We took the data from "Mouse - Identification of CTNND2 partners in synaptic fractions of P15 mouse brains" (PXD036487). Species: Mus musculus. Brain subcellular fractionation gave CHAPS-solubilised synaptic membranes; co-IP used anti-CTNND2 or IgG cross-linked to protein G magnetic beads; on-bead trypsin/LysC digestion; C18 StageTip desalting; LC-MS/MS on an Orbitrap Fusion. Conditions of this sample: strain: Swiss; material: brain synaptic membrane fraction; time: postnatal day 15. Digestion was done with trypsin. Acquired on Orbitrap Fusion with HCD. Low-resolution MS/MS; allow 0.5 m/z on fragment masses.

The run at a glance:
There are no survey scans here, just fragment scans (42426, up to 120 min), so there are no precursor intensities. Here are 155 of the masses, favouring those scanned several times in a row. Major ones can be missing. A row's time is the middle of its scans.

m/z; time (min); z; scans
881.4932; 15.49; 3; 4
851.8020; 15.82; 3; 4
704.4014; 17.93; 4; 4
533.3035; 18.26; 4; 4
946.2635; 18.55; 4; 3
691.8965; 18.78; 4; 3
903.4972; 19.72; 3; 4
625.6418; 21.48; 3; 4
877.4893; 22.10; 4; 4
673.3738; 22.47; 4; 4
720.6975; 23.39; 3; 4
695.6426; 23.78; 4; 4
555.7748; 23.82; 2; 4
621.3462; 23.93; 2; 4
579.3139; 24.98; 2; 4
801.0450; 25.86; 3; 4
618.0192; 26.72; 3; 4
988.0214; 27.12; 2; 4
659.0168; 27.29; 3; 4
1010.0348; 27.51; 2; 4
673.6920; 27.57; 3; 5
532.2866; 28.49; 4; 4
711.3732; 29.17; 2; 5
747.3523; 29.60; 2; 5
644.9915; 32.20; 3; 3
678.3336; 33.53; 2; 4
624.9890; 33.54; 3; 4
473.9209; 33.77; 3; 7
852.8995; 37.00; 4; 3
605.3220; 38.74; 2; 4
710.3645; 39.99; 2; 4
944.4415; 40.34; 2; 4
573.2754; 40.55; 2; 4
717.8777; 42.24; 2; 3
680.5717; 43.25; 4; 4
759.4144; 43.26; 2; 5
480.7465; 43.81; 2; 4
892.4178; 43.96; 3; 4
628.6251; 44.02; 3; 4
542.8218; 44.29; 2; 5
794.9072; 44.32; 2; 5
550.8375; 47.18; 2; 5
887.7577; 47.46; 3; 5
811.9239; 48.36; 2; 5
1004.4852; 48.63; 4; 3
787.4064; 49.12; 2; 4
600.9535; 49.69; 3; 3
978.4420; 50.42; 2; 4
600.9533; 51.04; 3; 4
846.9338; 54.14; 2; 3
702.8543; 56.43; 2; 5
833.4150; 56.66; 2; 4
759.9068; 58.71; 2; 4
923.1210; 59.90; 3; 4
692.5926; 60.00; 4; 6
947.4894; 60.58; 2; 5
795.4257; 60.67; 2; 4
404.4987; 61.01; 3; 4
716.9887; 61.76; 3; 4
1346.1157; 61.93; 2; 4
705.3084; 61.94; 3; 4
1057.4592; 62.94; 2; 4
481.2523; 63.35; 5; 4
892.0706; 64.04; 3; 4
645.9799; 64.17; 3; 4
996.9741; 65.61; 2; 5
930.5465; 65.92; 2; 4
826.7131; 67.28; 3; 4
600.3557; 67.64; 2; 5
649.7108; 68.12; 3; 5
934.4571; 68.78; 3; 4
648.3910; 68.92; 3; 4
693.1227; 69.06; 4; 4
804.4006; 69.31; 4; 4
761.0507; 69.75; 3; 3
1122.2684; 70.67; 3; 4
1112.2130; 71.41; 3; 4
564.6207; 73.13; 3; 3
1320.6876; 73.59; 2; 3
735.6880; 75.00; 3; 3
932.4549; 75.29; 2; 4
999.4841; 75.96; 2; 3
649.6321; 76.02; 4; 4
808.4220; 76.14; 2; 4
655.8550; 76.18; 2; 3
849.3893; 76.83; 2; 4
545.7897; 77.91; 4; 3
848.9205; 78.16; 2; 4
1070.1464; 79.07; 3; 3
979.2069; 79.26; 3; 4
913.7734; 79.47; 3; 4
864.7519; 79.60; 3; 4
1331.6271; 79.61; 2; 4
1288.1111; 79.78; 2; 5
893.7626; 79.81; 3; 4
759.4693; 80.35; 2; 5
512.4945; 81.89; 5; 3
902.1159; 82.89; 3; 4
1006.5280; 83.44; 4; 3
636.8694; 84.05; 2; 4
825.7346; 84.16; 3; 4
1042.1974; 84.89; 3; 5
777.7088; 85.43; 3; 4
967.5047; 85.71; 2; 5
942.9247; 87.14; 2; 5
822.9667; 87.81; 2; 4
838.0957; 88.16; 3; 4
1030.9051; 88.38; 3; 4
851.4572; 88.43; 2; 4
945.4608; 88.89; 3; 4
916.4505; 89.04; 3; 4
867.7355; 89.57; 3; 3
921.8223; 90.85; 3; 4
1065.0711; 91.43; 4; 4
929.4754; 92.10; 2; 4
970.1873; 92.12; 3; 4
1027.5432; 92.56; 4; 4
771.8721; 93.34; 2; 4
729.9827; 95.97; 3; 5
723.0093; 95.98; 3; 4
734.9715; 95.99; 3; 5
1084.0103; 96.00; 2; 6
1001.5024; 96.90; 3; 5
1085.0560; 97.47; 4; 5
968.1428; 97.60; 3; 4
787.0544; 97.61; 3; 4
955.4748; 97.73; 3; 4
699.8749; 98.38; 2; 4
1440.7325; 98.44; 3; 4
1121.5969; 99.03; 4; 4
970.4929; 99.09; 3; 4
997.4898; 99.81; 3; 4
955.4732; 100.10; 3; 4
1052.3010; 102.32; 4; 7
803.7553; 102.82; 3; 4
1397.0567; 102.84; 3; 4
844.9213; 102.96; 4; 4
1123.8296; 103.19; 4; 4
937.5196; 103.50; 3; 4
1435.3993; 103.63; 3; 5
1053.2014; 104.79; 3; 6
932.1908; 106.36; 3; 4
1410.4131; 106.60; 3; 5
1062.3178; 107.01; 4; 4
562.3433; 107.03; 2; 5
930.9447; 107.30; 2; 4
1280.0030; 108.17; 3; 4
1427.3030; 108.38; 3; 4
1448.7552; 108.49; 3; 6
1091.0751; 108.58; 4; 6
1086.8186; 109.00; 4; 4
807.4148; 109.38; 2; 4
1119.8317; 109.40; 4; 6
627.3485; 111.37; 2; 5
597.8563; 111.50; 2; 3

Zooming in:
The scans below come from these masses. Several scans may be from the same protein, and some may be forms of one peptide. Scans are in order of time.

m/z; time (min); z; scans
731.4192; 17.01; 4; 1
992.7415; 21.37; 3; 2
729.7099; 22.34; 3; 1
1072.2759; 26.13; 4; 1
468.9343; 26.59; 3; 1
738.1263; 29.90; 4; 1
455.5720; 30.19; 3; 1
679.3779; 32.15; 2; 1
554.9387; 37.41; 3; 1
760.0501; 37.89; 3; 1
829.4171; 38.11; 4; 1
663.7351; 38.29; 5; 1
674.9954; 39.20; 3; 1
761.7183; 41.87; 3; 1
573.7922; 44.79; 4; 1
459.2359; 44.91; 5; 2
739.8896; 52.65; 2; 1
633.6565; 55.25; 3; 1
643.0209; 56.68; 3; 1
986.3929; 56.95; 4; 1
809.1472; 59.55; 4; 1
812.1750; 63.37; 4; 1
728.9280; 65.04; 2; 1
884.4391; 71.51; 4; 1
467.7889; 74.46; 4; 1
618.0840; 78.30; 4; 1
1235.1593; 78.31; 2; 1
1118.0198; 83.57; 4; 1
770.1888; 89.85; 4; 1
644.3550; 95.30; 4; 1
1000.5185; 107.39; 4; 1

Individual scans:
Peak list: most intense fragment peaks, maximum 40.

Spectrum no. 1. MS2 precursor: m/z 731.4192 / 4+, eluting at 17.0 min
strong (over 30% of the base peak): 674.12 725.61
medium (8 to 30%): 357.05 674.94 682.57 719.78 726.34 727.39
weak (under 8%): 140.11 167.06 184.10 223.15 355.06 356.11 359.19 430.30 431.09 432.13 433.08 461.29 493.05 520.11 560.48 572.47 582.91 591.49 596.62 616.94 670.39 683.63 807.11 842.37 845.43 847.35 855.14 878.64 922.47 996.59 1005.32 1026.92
Labelled peaks: no ion series assigned
First choice: unassigned

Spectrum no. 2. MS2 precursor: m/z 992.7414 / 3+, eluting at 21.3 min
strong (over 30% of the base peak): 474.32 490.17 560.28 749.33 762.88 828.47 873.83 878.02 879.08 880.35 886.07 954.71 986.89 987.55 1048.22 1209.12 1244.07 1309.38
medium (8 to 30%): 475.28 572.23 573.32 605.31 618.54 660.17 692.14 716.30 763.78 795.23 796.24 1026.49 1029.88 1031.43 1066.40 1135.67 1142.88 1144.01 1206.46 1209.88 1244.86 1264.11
Labelled peaks: 490.17 is y4; 560.28 is b5; 605.31 is y5; 692.14 is y6; 762.88 is b15²⁺; 795.23 is y15²⁺; 796.24 is b7; 828.47 is b16²⁺; 873.83 is y26³⁺; 886.07 is b17²⁺; 954.71 is y28³⁺; 986.89 is precursor-H2O³⁺; 1031.43 is y10-NH3; 1048.22 is y10; 1135.67 is y11; 1142.88 is b23²⁺; 1206.46 is y12; 1209.12 is y24²⁺; 1244.07 is b25²⁺; 1309.38 is b26²⁺
First choice: NRSSDVHSSGSSDAHMDASGPSDSDMPSR
Chance of being right: 0.90
Protein: U2 snRNP-associated SURP motif-containing protein (U2surp, Q6NV83)

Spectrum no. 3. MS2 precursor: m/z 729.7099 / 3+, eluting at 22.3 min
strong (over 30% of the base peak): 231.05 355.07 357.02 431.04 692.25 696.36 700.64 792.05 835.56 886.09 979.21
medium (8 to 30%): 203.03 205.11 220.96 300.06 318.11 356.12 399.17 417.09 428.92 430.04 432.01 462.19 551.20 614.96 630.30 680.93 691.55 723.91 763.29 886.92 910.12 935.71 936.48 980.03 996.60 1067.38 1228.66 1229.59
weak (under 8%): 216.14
Labelled peaks: 203.03 is a2; 231.05 is b2; 300.06 is b3-H2O; 318.11 is b3; 399.17 is b4-H2O; 417.09 is b4; 430.04 is y8²⁺; 614.96 is y12²⁺; 696.36 is y21³⁺; 723.91 is precursor-H2O³⁺; 763.29 is y15²⁺; 792.05 is y16²⁺; 835.56 is y17²⁺; 886.09 is y18²⁺; 935.71 is y19²⁺; 979.21 is y20²⁺; 1228.66 is y12; 1229.59 is y12 M+1
First choice: TESVTSGPLSPEGSPSKSPSKK
Chance of being right: 0.90
Protein: Beta-adducin (Add2, Q9QYB8)

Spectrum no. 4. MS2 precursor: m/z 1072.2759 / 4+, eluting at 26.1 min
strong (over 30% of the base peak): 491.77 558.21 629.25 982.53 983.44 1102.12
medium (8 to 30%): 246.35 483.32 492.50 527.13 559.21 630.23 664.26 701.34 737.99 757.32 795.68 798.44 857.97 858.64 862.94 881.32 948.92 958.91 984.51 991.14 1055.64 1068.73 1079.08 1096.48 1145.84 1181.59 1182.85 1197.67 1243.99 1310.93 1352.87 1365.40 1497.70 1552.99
Labelled peaks: 491.77 is y9²⁺; 527.13 is y10²⁺; 558.21 is y5; 559.21 is y5 M+1; 629.25 is y6; 630.23 is y6 M+1; 757.32 is y7; 862.94 is b16²⁺; 982.53 is y9; 983.44 is y9 M+1; 991.14 is b18²⁺; 1181.59 is y11; 1182.85 is b21²⁺; 1310.93 is b23²⁺; 1352.87 is y37³⁺; 1552.99 is b28²⁺
First choice: QTPSGTASRQPQTQQQQQQQQQQQGLGQQAPQQAPSQAR via the M+1 peak
Chance of being right: 0.85
Protein: Protein bassoon (Bsn, O88737)

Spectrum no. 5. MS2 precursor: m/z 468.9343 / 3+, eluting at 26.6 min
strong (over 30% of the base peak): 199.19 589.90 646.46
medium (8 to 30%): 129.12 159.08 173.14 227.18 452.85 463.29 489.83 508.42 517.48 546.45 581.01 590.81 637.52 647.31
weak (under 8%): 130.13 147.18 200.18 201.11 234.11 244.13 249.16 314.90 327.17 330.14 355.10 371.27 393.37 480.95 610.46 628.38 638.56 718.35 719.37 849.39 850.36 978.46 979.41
Labelled peaks: 129.12 is y1-H2O; 147.18 is y1; 199.19 is a2; 227.18 is b2; 463.29 is precursor-H2O³⁺; 489.83 is y8²⁺; 546.45 is y9²⁺; 581.01 is y10-H2O²⁺; 589.90 is y10²⁺; 637.52 is y11-H2O²⁺; 646.46 is y11²⁺; 718.35 is y6; 719.37 is y6 M+1; 849.39 is y7; 978.46 is y8; 979.41 is y8 M+1
First choice: ILSLEMASRKEK
Chance of being right: 0.99
Protein: Small ribosomal subunit protein uS15m (Mrps15, Q9DC71)

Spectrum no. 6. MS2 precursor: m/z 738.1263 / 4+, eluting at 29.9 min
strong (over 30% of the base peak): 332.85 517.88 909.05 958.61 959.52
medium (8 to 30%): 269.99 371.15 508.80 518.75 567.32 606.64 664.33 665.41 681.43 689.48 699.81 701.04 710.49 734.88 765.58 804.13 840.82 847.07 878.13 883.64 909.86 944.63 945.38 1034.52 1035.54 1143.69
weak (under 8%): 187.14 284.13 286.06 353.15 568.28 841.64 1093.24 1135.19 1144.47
Labelled peaks: 187.14 is y3²⁺; 269.99 is b5²⁺; 284.13 is y5²⁺; 332.85 is y6²⁺; 353.15 is b3; 517.88 is y10²⁺; 567.32 is y5; 568.28 is y5 M+1; 606.64 is b18³⁺; 664.33 is y6; 665.41 is y6 M+1; 765.58 is y7; 909.05 is b18²⁺; 958.61 is b19²⁺; 1034.52 is y10; 1093.24 is b22²⁺; 1143.69 is b23²⁺
First choice: TNHVSKEEAGVPRGEGPAVPGDTPPPTPR
Chance of being right: 0.90
Protein: Liprin-alpha-3 (Ppfia3, P60469)

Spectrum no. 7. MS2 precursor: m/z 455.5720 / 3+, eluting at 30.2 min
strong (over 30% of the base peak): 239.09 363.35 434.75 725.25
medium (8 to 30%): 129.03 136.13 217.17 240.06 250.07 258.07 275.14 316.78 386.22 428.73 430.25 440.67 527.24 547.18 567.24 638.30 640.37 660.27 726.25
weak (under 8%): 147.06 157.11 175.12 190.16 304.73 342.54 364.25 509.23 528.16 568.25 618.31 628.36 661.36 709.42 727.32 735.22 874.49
Labelled peaks: 129.03 is y1-H2O; 136.13 is immonium Y; 147.06 is y1; 258.07 is y2-NH3; 275.14 is y2; 363.35 is y6²⁺; 386.22 is y3-H2O; 430.25 is b4; 509.23 is b5-H2O; 527.24 is b5; 528.16 is b5 M+1; 567.24 is y4; 568.25 is y4 M+1; 638.30 is y5; 640.37 is b6; 709.42 is b7-H2O; 725.25 is y6; 726.25 is y6 M+1
First choice: KDVSPLSAYEQK
Chance of being right: 0.99
Protein: EH domain-binding protein 1 (Ehbp1, Q69ZW3)

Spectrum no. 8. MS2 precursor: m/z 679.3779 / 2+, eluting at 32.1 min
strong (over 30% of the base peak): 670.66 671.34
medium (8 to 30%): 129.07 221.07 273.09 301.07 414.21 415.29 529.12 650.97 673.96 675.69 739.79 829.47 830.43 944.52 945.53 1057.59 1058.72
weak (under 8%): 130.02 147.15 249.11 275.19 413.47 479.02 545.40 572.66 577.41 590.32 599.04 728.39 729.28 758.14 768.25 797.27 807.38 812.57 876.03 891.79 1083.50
Labelled peaks: 129.07 is y1-H2O; 147.15 is y1; 273.09 is a2; 275.19 is y2; 301.07 is b2; 414.21 is b3; 529.12 is b4; 670.66 is precursor-H2O²⁺; 671.34 is precursor-NH3²⁺; 812.57 is y7-NH3; 829.47 is y7; 830.43 is y7 M+1; 944.52 is y8; 1057.59 is y9; 1058.72 is y9 M+1; 1083.50 is b9
First choice: NWLDPSKEIKK
Chance of being right: 0.99
Protein: Band 4.1-like protein 1 (Epb41l1, Q9Z2H5)

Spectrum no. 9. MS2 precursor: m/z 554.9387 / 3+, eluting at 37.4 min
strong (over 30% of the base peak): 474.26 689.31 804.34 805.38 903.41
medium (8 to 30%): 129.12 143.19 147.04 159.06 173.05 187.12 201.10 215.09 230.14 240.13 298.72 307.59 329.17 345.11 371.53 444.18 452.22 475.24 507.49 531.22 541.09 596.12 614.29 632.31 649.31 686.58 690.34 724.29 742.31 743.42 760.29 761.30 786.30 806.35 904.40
Labelled peaks: 147.04 is y1; 159.06 is a2; 187.12 is b2; 230.14 is a3; 240.13 is b3-H2O; 329.17 is b4; 345.11 is y7²⁺; 444.18 is b5; 452.22 is y9²⁺; 474.26 is y4; 475.24 is y4 M+1; 531.22 is b6; 614.29 is b7-H2O or y6-H2O; 632.31 is y6; 689.31 is y7; 690.34 is y7 M+1; 742.31 is b8-H2O; 743.42 is b8-H2O M+1; 760.29 is b8; 761.30 is b8 M+1; 786.30 is y8-H2O; 804.34 is y8; 805.38 is y8 M+1; 903.41 is y9; 904.40 is y9 M+1
First choice: VSAADSTQVDGGTPMVK
Chance of being right: 0.99
Protein: Band 4.1-like protein 1 (Epb41l1, Q9Z2H5)

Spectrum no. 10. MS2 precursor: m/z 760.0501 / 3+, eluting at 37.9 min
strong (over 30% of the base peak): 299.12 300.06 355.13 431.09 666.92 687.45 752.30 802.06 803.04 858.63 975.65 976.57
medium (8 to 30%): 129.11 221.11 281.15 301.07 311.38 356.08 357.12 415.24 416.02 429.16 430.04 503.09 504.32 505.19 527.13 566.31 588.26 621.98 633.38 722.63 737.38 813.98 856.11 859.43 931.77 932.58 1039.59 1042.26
Labelled peaks: 129.11 is y1-H2O; 566.31 is y10²⁺; 621.98 is y17³⁺ or y11-H2O²⁺; 633.38 is y5; 687.45 is y12²⁺ or b13²⁺; 802.06 is y15²⁺; 858.63 is y16²⁺; 975.65 is y18²⁺; 1039.59 is y19²⁺
First choice: EAQSFISAAIEPESGKSNERK
Chance of being right: 0.90
Protein: Splicing regulatory glutamine/lysine-rich protein 1 (Srek1, Q8BZX4)

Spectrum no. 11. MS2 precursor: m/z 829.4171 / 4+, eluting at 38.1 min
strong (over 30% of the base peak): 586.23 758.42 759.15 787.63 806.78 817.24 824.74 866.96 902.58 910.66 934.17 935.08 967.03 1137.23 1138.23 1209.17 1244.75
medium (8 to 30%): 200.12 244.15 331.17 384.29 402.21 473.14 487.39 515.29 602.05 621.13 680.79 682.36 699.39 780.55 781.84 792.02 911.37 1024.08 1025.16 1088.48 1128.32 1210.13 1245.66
Labelled peaks: 244.15 is y2; 331.17 is b3; 384.29 is b4-H2O; 402.21 is b4; 487.39 is a5; 515.29 is b5; 586.23 is b6; 602.05 is y17³⁺; 682.36 is b7-NH3; 699.39 is b7; 758.42 is y22³⁺; 780.55 is y7; 787.63 is y23³⁺; 806.78 is y24³⁺; 902.58 is y17²⁺; 910.66 is y27³⁺; 934.17 is y28³⁺; 1024.08 is y20²⁺; 1088.48 is y21²⁺; 1128.32 is y22-H2O²⁺; 1137.23 is y22²⁺; 1209.17 is y24²⁺; 1244.75 is y25²⁺
First choice: MAQALALQAGSPEDGAPPRGSESTPDSLHKAPK
Chance of being right: 0.90
Protein: Liprin-alpha-3 (Ppfia3, P60469)

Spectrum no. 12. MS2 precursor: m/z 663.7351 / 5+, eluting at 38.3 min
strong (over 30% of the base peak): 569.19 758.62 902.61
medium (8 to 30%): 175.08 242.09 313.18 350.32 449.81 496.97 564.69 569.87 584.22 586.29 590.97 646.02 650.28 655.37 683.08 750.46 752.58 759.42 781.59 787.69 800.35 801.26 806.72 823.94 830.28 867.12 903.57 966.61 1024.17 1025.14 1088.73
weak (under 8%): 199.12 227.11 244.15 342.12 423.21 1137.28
The same neutral mass as scan 11, at another charge and at about the same time. Recurring here: that scan's y2, y17²⁺, y20²⁺, y21²⁺, y22²⁺, y22³⁺, y23³⁺ and y24³⁺.
Labelled peaks: 175.08 is a2; 227.11 is y2-NH3; 244.15 is y2; 313.18 is b3-H2O; 350.32 is b7²⁺; 496.97 is y9²⁺; 569.19 is b6-NH3; 569.87 is y16³⁺; 586.29 is b6; 590.97 is y11²⁺; 655.37 is y12²⁺; 683.08 is y20³⁺; 758.62 is y22³⁺; 787.69 is y23³⁺; 806.72 is y24³⁺; 830.28 is y25³⁺; 902.61 is y17²⁺; 966.61 is y19²⁺; 1024.17 is y20²⁺; 1088.73 is y21²⁺; 1137.28 is y22²⁺
First choice: MAQALALQAGSPEDGAPPRGSESTPDSLHKAPK
Chance of being right: 0.90
Protein: Liprin-alpha-3 (Ppfia3, P60469)

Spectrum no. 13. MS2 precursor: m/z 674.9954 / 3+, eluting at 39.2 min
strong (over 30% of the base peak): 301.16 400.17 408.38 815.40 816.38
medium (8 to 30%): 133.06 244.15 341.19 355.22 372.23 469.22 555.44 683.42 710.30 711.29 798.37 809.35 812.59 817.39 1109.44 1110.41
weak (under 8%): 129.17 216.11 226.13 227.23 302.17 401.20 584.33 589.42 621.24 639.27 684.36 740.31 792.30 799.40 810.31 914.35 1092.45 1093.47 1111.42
Labelled peaks: 133.06 is y1; 216.11 is a2; 226.13 is b2-H2O; 244.15 is b2; 301.16 is b3; 372.23 is a4; 400.17 is b4; 401.20 is b4 M+1; 408.38 is y7²⁺; 469.22 is a5; 555.44 is b11²⁺; 589.42 is y5; 740.31 is b7; 798.37 is y7-NH3; 799.40 is y7-NH3 M+1; 809.35 is a8; 812.59 is y15²⁺; 815.40 is y7; 816.38 is y7 M+1; 914.35 is y8; 1092.45 is b11-NH3; 1093.47 is b11-NH3 M+1; 1109.44 is b11; 1110.41 is b11 M+1
First choice: NEGVPENPSNAVPEKTQVN
Chance of being right: 0.90
Protein: Small ribosomal subunit protein uS15m (Mrps15, Q9DC71)

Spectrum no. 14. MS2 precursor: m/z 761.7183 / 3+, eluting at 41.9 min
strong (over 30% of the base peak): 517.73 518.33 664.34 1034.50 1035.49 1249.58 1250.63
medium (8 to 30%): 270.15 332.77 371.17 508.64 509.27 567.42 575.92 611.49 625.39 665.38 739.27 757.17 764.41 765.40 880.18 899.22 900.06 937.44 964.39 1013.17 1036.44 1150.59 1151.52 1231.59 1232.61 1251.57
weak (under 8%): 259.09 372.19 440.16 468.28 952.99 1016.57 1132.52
Relative to scan 6, this peptide measures about 666.34 Da lighter. Shared peaks include scan 6's y6, y6²⁺, y7, y10 and y10²⁺. Moved by the same mass, divided by the ion's charge: scan 6's b18²⁺ to 575.92 (b12²⁺ here), b19²⁺ to 625.39 (b13²⁺ here).
Labelled peaks: 259.09 is b2; 332.77 is y6²⁺; 468.28 is b5-H2O; 517.73 is y10²⁺; 567.42 is y11²⁺ or y5; 575.92 is b12²⁺; 625.39 is b13²⁺; 664.34 is y6; 665.38 is y6 M+1; 739.27 is b7; 765.40 is y7; 937.44 is y9; 964.39 is b10-H2O; 1013.17 is y21²⁺; 1016.57 is y10-H2O; 1034.50 is y10; 1035.49 is y10 M+1; 1132.52 is b12-H2O; 1150.59 is b12; 1151.52 is b12 M+1; 1231.59 is b13-H2O; 1232.61 is b13-NH3; 1249.58 is b13; 1250.63 is b13 M+1
First choice: EEAGVPRGEGPAVPGDTPPPTPR
Chance of being right: 0.90
Protein: Liprin-alpha-3 (Ppfia3, P60469)

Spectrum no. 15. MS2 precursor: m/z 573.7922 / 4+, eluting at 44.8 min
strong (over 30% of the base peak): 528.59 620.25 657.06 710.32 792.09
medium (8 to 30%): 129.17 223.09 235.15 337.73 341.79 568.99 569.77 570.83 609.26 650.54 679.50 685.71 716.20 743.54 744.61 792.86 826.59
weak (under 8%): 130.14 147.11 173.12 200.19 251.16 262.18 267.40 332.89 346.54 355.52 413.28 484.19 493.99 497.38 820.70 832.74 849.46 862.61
Labelled peaks: 129.17 is y1-H2O; 147.11 is y1; 493.99 is y8²⁺; 497.38 is b9²⁺; 528.59 is y14³⁺; 568.99 is b15³⁺; 609.26 is b5; 650.54 is y11²⁺; 710.32 is b6; 716.20 is b19³⁺; 743.54 is y13²⁺; 792.09 is y14²⁺; 849.46 is y7
First choice: TYRGMTPGEAEIHFLENAKK
Chance of being right: 0.99
Protein: Band 4.1-like protein 1 (Epb41l1, Q9Z2H5)

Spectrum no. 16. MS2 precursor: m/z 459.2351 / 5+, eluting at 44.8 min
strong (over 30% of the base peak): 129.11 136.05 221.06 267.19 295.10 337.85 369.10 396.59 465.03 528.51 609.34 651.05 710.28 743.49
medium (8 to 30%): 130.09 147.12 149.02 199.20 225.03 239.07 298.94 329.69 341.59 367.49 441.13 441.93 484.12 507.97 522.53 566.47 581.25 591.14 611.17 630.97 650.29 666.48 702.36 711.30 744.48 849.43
Same neutral mass as scan 15, in a different charge state and at about the same time. Shared peaks include scan 15's b5, b6, y1, y7, y11²⁺, y13²⁺ and y14³⁺.
Labelled peaks: 129.11 is y1-H2O; 136.05 is immonium Y; 147.12 is y1; 295.10 is y5²⁺; 528.51 is y14³⁺; 581.25 is a5; 609.34 is b5; 650.29 is y11²⁺; 702.36 is y6; 710.28 is b6; 711.30 is b6 M+1; 743.49 is y13²⁺; 849.43 is y7
First choice: TYRGMTPGEAEIHFLENAKK
Chance of being right: 0.99
Protein: Band 4.1-like protein 1 (Epb41l1, Q9Z2H5)

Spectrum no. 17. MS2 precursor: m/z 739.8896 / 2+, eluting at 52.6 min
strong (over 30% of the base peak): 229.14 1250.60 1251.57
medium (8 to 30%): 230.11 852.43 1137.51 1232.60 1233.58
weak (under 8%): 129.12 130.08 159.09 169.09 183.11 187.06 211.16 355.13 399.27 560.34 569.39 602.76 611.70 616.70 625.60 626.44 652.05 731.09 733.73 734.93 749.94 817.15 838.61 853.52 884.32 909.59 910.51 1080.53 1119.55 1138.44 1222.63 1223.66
Labelled peaks: 129.12 is b2; 169.09 is b3-NH3; 399.27 is b5; 560.34 is y11-H2O²⁺; 731.09 is precursor-H2O²⁺; 1080.53 is y10; 1119.55 is y11-H2O; 1137.51 is y11; 1138.44 is y11 M+1
First choice: AGGRGVAPEDPPSIR
Chance of being right: 0.90
Protein: Homeobox protein Nkx-3.1 (Nkx3-1, P97436)

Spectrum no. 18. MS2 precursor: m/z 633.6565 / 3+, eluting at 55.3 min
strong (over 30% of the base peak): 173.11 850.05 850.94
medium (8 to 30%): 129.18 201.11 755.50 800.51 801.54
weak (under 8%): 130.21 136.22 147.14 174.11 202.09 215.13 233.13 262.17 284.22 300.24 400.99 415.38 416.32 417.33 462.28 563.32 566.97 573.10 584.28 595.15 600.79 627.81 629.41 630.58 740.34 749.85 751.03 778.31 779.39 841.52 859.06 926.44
Labelled peaks: 129.18 is y1-H2O; 136.22 is immonium Y; 147.14 is y1; 173.11 is a2; 201.11 is b2; 262.17 is y2; 300.24 is b3; 462.28 is y4; 740.34 is y6; 749.85 is y13²⁺; 800.51 is y14²⁺; 850.05 is y15²⁺; 926.44 is y8
First choice: TVVTVREGMSVYDSLDK
Chance of being right: 0.99
Protein: Serine/threonine-protein kinase A-Raf (Araf, P04627)

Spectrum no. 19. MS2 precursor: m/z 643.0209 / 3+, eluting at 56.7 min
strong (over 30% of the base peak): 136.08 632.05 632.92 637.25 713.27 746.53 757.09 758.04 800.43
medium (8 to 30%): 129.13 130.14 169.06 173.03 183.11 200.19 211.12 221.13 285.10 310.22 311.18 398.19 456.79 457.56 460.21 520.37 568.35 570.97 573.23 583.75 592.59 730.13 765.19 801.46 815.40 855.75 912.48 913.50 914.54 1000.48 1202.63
Labelled peaks: 129.13 is y1-H2O; 183.11 is b2-NH3; 200.19 is b2; 310.22 is b3-H2O; 311.18 is b3-NH3; 398.19 is b4-NH3 or b9-H2O²⁺; 637.25 is precursor-H2O³⁺; 757.09 is y15²⁺; 800.43 is y7 or y16²⁺; 1202.63 is y11
First choice: QAQSPGGVSSEVEVLKALK
Chance of being right: 0.90
Protein: Liprin-alpha-3 (Ppfia3, P60469)

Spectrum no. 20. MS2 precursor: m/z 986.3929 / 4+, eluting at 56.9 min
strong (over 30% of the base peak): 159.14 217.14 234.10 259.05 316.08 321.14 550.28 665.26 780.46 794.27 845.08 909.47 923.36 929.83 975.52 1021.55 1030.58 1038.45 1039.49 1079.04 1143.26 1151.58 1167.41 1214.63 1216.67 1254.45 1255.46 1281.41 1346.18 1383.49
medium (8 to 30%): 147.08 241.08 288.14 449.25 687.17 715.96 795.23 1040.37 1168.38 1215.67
Labelled peaks: 147.08 is y1; 159.14 is immonium W; 234.10 is y2; 288.14 is a2; 316.08 is b2; 321.14 is y3; 449.25 is y4; 550.28 is y5; 665.26 is y6; 715.96 is b11²⁺; 780.46 is b12²⁺; 794.27 is y7; 795.23 is y7 M+1; 845.08 is b13²⁺; 909.47 is b14²⁺; 923.36 is y8; 1021.55 is b16-H2O²⁺; 1030.58 is b16²⁺; 1038.45 is y9; 1151.58 is b18²⁺; 1167.41 is y10; 1168.38 is y10 M+1; 1254.45 is y11; 1255.46 is y11 M+1; 1383.49 is y12
First choice: WELFDQHEESEEEENQNQEEESEDEEDTQSSK
Chance of being right: 0.99
Protein: U2 snRNP-associated SURP motif-containing protein (U2surp, Q6NV83)

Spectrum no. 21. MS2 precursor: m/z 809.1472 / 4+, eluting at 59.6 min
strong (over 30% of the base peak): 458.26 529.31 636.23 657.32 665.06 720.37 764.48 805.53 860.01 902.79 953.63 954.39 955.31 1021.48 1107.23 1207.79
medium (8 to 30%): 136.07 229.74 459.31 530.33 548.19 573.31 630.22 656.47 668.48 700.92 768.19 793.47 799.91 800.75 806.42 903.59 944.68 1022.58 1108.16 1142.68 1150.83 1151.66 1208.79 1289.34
Labelled peaks: 136.07 is immonium Y; 229.74 is y4²⁺; 458.26 is y4; 459.31 is y4 M+1; 529.31 is y5; 530.33 is y5 M+1; 548.19 is b14³⁺; 573.31 is b5; 636.23 is b16³⁺; 657.32 is y6; 665.06 is y12²⁺; 668.48 is b17³⁺; 700.92 is b18³⁺; 720.37 is b6; 805.53 is b21³⁺; 860.01 is b22³⁺; 902.79 is b23³⁺ or b15²⁺; 944.68 is b16-H2O²⁺; 953.63 is b16²⁺; 1021.48 is y9; 1022.58 is y9 M+1; 1107.23 is b19²⁺; 1150.83 is b20²⁺; 1207.79 is b21²⁺; 1289.34 is b22²⁺
First choice: RDTSLFPFEKEGPHYTPPISNYQAPEGR
Chance of being right: 0.99
Protein: Large ribosomal subunit protein mL40 (Mrpl40, Q9Z2Q5)

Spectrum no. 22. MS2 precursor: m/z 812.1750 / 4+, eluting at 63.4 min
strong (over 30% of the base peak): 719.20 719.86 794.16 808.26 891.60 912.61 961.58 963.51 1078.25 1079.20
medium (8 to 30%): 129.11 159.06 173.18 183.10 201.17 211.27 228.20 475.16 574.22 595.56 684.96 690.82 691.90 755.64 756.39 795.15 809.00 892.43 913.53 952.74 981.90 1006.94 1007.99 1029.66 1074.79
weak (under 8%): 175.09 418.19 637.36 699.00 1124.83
Labelled peaks: 175.09 is y1; 183.10 is b3²⁺; 228.20 is b2; 699.00 is b13-H2O²⁺; 719.20 is y19³⁺; 961.58 is y26³⁺; 963.51 is b9; 981.90 is b27³⁺; 1007.99 is b19²⁺; 1029.66 is y18²⁺; 1078.25 is y19²⁺
First choice: INHSNNAIVKPPEMTPQAAAKELEEVMKR
Chance of being right: 0.90
Protein: Splicing regulatory glutamine/lysine-rich protein 1 (Srek1, Q8BZX4)

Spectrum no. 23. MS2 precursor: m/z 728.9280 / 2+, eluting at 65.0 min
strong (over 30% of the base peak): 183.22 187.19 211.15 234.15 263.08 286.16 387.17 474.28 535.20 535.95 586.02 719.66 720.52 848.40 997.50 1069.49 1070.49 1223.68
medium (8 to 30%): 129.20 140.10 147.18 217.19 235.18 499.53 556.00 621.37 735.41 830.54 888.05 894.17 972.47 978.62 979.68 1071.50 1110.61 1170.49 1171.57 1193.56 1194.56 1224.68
Labelled peaks: 129.20 is y1-H2O; 147.18 is y1; 217.19 is y2-NH3; 234.15 is y2; 499.53 is b10²⁺; 719.66 is precursor-H2O²⁺; 830.54 is y7; 972.47 is y9; 979.68 is b10-H2O; 997.50 is b10; 1110.61 is b11; 1223.68 is b12; 1224.68 is b12 M+1
First choice: GSLARAALQELLSK
Chance of being right: 0.98
Protein: Small ribosomal subunit protein eS25 (Rps25, P62852)

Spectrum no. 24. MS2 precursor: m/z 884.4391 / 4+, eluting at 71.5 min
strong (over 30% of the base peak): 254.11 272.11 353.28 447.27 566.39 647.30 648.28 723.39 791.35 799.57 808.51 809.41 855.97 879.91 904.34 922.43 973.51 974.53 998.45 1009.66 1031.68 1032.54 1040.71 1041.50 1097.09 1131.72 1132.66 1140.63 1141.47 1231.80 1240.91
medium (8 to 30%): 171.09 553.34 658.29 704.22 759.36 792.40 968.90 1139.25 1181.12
Labelled peaks: no ion series assigned
First choice: unassigned

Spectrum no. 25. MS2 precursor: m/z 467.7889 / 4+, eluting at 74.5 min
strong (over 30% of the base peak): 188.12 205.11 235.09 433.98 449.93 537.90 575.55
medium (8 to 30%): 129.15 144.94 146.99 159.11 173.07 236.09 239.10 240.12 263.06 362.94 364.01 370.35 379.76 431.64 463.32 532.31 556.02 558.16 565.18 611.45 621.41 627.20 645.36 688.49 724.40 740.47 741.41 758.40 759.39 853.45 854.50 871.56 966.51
Labelled peaks: 144.94 is b2; 146.99 is y1; 379.76 is y7²⁺; 463.32 is precursor-H2O⁴⁺; 537.90 is y15³⁺; 558.16 is y5; 565.18 is y10²⁺; 575.55 is y16³⁺; 621.41 is y11²⁺; 627.20 is b7; 645.36 is y6; 740.47 is b8 or y7-H2O; 758.40 is y7; 759.39 is y7 M+1; 853.45 is y8-H2O or y16-H2O²⁺; 871.56 is y8
First choice: GSLARAALQELLSKGLIK
Chance of being right: 0.99
Protein: Small ribosomal subunit protein eS25 (Rps25, P62852)

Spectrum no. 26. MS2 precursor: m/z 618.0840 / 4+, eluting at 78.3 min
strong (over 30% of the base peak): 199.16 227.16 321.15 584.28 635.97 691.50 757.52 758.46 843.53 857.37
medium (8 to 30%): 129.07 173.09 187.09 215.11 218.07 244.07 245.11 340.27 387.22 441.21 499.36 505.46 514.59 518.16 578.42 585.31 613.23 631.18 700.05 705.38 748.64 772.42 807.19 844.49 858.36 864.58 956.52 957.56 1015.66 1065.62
Labelled peaks: 129.07 is y1-H2O; 199.16 is a2; 218.07 is y2; 227.16 is b2; 340.27 is b3; 441.21 is b4; 578.42 is y11²⁺; 613.23 is b6; 635.97 is y12²⁺; 700.05 is y13²⁺; 757.52 is y14²⁺ or b14²⁺; 772.42 is y7; 807.19 is y15²⁺; 843.53 is y8; 844.49 is y8 M+1; 857.37 is b8; 858.36 is b8 M+1; 864.58 is y16²⁺; 956.52 is y9; 957.56 is y9 M+1; 1065.62 is y20²⁺
First choice: IIITGDEDVDQDQALALAIKEAK
Chance of being right: 0.99
Protein: Band 4.1-like protein 1 (Epb41l1, Q9Z2H5)

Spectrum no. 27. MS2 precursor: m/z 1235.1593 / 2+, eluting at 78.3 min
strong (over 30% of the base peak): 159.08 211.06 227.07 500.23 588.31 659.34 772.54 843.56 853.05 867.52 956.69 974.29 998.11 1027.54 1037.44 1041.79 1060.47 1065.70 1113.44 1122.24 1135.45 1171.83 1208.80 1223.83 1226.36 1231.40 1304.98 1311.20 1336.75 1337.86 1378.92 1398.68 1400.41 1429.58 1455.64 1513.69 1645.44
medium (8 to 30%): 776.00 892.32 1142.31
The same neutral mass as scan 26, at another charge and at about the same time. The peaks in common include scan 26's b2, y7, y8, y9 and y20²⁺.
Labelled peaks: 227.07 is b2; 588.31 is y5; 659.34 is y6; 772.54 is y7; 843.56 is y8; 956.69 is y9; 1027.54 is y10; 1065.70 is y20²⁺; 1122.24 is y21²⁺; 1226.36 is precursor-H2O²⁺; 1398.68 is y13; 1513.69 is y14 or b14
First choice: IIITGDEDVDQDQALALAIKEAK
Chance of being right: 0.90
Protein: Band 4.1-like protein 1 (Epb41l1, Q9Z2H5)

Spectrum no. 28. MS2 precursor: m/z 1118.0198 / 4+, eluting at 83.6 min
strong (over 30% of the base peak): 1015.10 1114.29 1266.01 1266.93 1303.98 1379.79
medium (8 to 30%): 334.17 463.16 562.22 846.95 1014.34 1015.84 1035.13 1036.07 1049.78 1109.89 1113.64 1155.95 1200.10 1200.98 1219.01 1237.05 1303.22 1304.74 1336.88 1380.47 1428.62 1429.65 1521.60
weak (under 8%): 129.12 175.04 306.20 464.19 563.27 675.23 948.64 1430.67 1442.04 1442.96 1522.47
Labelled peaks: 129.12 is y1-H2O; 306.20 is a2; 334.17 is b2; 463.16 is b3; 562.22 is b4; 675.23 is b5; 948.64 is y25³⁺; 1109.89 is y30³⁺; 1114.29 is y19²⁺; 1200.10 is y21²⁺; 1266.01 is y34³⁺; 1303.22 is y35³⁺; 1379.79 is y37³⁺; 1428.62 is b12; 1429.65 is b12 M+1; 1521.60 is y27²⁺
First choice: FWEVISDEHGIDPTGSYHGDSDLQLERINVYYNEATGNK
Chance of being right: 0.90
Protein: Tubulin beta-2B chain (Tubb2b, Q9CWF2)

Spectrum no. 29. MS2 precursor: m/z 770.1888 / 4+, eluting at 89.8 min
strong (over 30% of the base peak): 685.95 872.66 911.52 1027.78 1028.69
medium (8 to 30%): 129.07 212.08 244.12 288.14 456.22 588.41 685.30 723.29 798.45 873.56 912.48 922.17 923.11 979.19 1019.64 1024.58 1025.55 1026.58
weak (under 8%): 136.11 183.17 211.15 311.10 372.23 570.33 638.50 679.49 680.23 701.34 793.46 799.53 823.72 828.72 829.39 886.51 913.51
Labelled peaks: 129.07 is y1-H2O; 244.12 is y2; 372.23 is y3; 456.22 is b9²⁺; 570.33 is b6-H2O; 588.41 is b6; 685.30 is b7; 723.29 is y20³⁺; 793.46 is y14²⁺; 798.45 is b8; 799.53 is b8 M+1; 829.39 is y15²⁺; 872.66 is y16²⁺; 886.51 is y8; 911.52 is b9 or b18²⁺; 922.17 is y17²⁺; 979.19 is y18²⁺; 1024.58 is b10; 1025.55 is b10 M+1; 1027.78 is y19²⁺
First choice: SSVSKVPLLLPNVSALESQIEMGNIVKPK
Chance of being right: 0.90
Protein: Reticulon-4 (Rtn4, Q99P72)

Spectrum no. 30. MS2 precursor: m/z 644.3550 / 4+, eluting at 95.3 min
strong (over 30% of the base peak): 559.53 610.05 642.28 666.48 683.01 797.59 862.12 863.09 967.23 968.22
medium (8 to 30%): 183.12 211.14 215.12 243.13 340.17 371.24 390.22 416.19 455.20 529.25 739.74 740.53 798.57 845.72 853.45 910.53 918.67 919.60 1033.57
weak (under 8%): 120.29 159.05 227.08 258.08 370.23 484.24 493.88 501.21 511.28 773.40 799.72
Labelled peaks: 159.05 is b2; 370.23 is b7²⁺; 390.22 is y3; 416.19 is b4; 493.88 is y12³⁺; 501.21 is a5; 511.28 is b5-H2O; 529.25 is b5; 559.53 is y9²⁺; 610.05 is y10²⁺; 642.28 is b6; 666.48 is y11²⁺; 683.01 is y17³⁺; 739.74 is y12²⁺; 797.59 is y13²⁺; 853.45 is y14-NH3²⁺ or y14-H2O²⁺; 862.12 is y14²⁺; 918.67 is y15²⁺; 967.23 is y16²⁺
First choice: ASQELIPIEDFITPVRFLDKSR
Chance of being right: 0.99
Protein: Large ribosomal subunit protein mL40 (Mrpl40, Q9Z2Q5)

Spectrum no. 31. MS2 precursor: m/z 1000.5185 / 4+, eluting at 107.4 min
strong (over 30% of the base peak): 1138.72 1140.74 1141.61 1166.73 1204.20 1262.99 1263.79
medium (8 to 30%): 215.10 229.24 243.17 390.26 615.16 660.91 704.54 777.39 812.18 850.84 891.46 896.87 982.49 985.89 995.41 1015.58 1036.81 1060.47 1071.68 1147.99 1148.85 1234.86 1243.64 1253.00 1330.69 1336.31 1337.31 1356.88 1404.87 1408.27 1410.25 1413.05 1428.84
Labelled peaks: 215.10 is a2; 243.17 is b2; 390.26 is b3; 891.46 is y23³⁺; 985.89 is y26³⁺; 1071.68 is y28³⁺; 1140.74 is y20²⁺; 1166.73 is y31³⁺; 1204.20 is y32³⁺; 1253.00 is y33³⁺; 1262.99 is y22²⁺; 1336.31 is y23²⁺
First choice: ELFLGNIEQKGVFPFPEVSQHELSEINQFVGPLEK
Chance of being right: 0.75
Protein: Complex I assembly factor ACAD9, mitochondrial (Acad9, Q8JZN5), if the peptide is right

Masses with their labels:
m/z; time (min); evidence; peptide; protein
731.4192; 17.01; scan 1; unlabelled; -
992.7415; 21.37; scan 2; NRSSDVHSSGSSDAHMDASGPSDSDMPSR; U2surp
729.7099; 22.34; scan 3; TESVTSGPLSPEGSPSKSPSKK; Add2
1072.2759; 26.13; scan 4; QTPSGTASRQPQTQQQQQQQQQQQGLGQQAPQQAPSQAR via the M+1 peak; Bsn
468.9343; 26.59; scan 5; ILSLEMASRKEK; Mrps15
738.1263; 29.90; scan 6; TNHVSKEEAGVPRGEGPAVPGDTPPPTPR; Ppfia3
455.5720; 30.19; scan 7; KDVSPLSAYEQK; Ehbp1
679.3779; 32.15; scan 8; NWLDPSKEIKK; Epb41l1
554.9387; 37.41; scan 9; VSAADSTQVDGGTPMVK; Epb41l1
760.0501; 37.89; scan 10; EAQSFISAAIEPESGKSNERK; Srek1
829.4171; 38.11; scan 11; MAQALALQAGSPEDGAPPRGSESTPDSLHKAPK; Ppfia3
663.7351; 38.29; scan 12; MAQALALQAGSPEDGAPPRGSESTPDSLHKAPK; Ppfia3
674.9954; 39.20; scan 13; NEGVPENPSNAVPEKTQVN; Mrps15
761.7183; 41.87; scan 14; EEAGVPRGEGPAVPGDTPPPTPR; Ppfia3
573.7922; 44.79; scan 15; TYRGMTPGEAEIHFLENAKK; Epb41l1
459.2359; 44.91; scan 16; TYRGMTPGEAEIHFLENAKK; Epb41l1
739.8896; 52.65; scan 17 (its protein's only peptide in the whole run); AGGRGVAPEDPPSIR; Nkx3-1 (rests on one peptide)
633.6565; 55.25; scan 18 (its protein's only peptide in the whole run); TVVTVREGMSVYDSLDK; Araf (rests on one peptide)
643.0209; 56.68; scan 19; QAQSPGGVSSEVEVLKALK; Ppfia3
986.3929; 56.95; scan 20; WELFDQHEESEEEENQNQEEESEDEEDTQSSK; U2surp
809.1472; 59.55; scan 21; RDTSLFPFEKEGPHYTPPISNYQAPEGR; Mrpl40
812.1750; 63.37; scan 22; INHSNNAIVKPPEMTPQAAAKELEEVMKR; Srek1
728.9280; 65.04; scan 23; GSLARAALQELLSK; Rps25
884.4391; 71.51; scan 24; unlabelled; -
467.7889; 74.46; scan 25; GSLARAALQELLSKGLIK; Rps25
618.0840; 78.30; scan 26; IIITGDEDVDQDQALALAIKEAK; Epb41l1
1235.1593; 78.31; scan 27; IIITGDEDVDQDQALALAIKEAK; Epb41l1
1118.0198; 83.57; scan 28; FWEVISDEHGIDPTGSYHGDSDLQLERINVYYNEATGNK; Tubb2b
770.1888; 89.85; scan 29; SSVSKVPLLLPNVSALESQIEMGNIVKPK; Rtn4
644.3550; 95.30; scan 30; ASQELIPIEDFITPVRFLDKSR; Mrpl40
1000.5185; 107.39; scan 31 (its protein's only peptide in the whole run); ELFLGNIEQKGVFPFPEVSQHELSEINQFVGPLEK (uncertain); Acad9, if the peptide is right (rests on one peptide)

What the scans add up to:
- Scans 2 and 20: 2 peptides of U2 snRNP-associated SURP motif-containing protein (U2surp, Q6NV83). These scans cover residues 16-44 and 779-810 of its 1029 residues.
- Scans 5 and 13: 2 peptides of Small ribosomal subunit protein uS15m (Mrps15, Q9DC71). These scans cover residues 93-104 and 240-258 of its 258 residues.
- Scans 6, 11, 12, 14 and 19: 4 peptides of Liprin-alpha-3 (Ppfia3, P60469). These scans cover residues 139-157, 692-720 and 727-759 of its 1194 residues.
- Scans 8, 9, 15, 16, 26 and 27: 4 peptides of Band 4.1-like protein 1 (Epb41l1, Q9Z2H5). These scans cover residues 150-160, 260-279, 720-736 and 826-848 of its 879 residues.
- Scans 10 and 22: 2 peptides of Splicing regulatory glutamine/lysine-rich protein 1 (Srek1, Q8BZX4). These scans cover residues 140-168 and 171-191 of its 494 residues.
- Scans 21 and 30: 2 peptides of Large ribosomal subunit protein mL40 (Mrpl40, Q9Z2Q5). These scans cover residues 78-99 and 164-191 of its 206 residues.
- Scans 23 and 25: 2 peptides of Small ribosomal subunit protein eS25 (Rps25, P62852). These scans cover residues 81-98 of its 125 residues.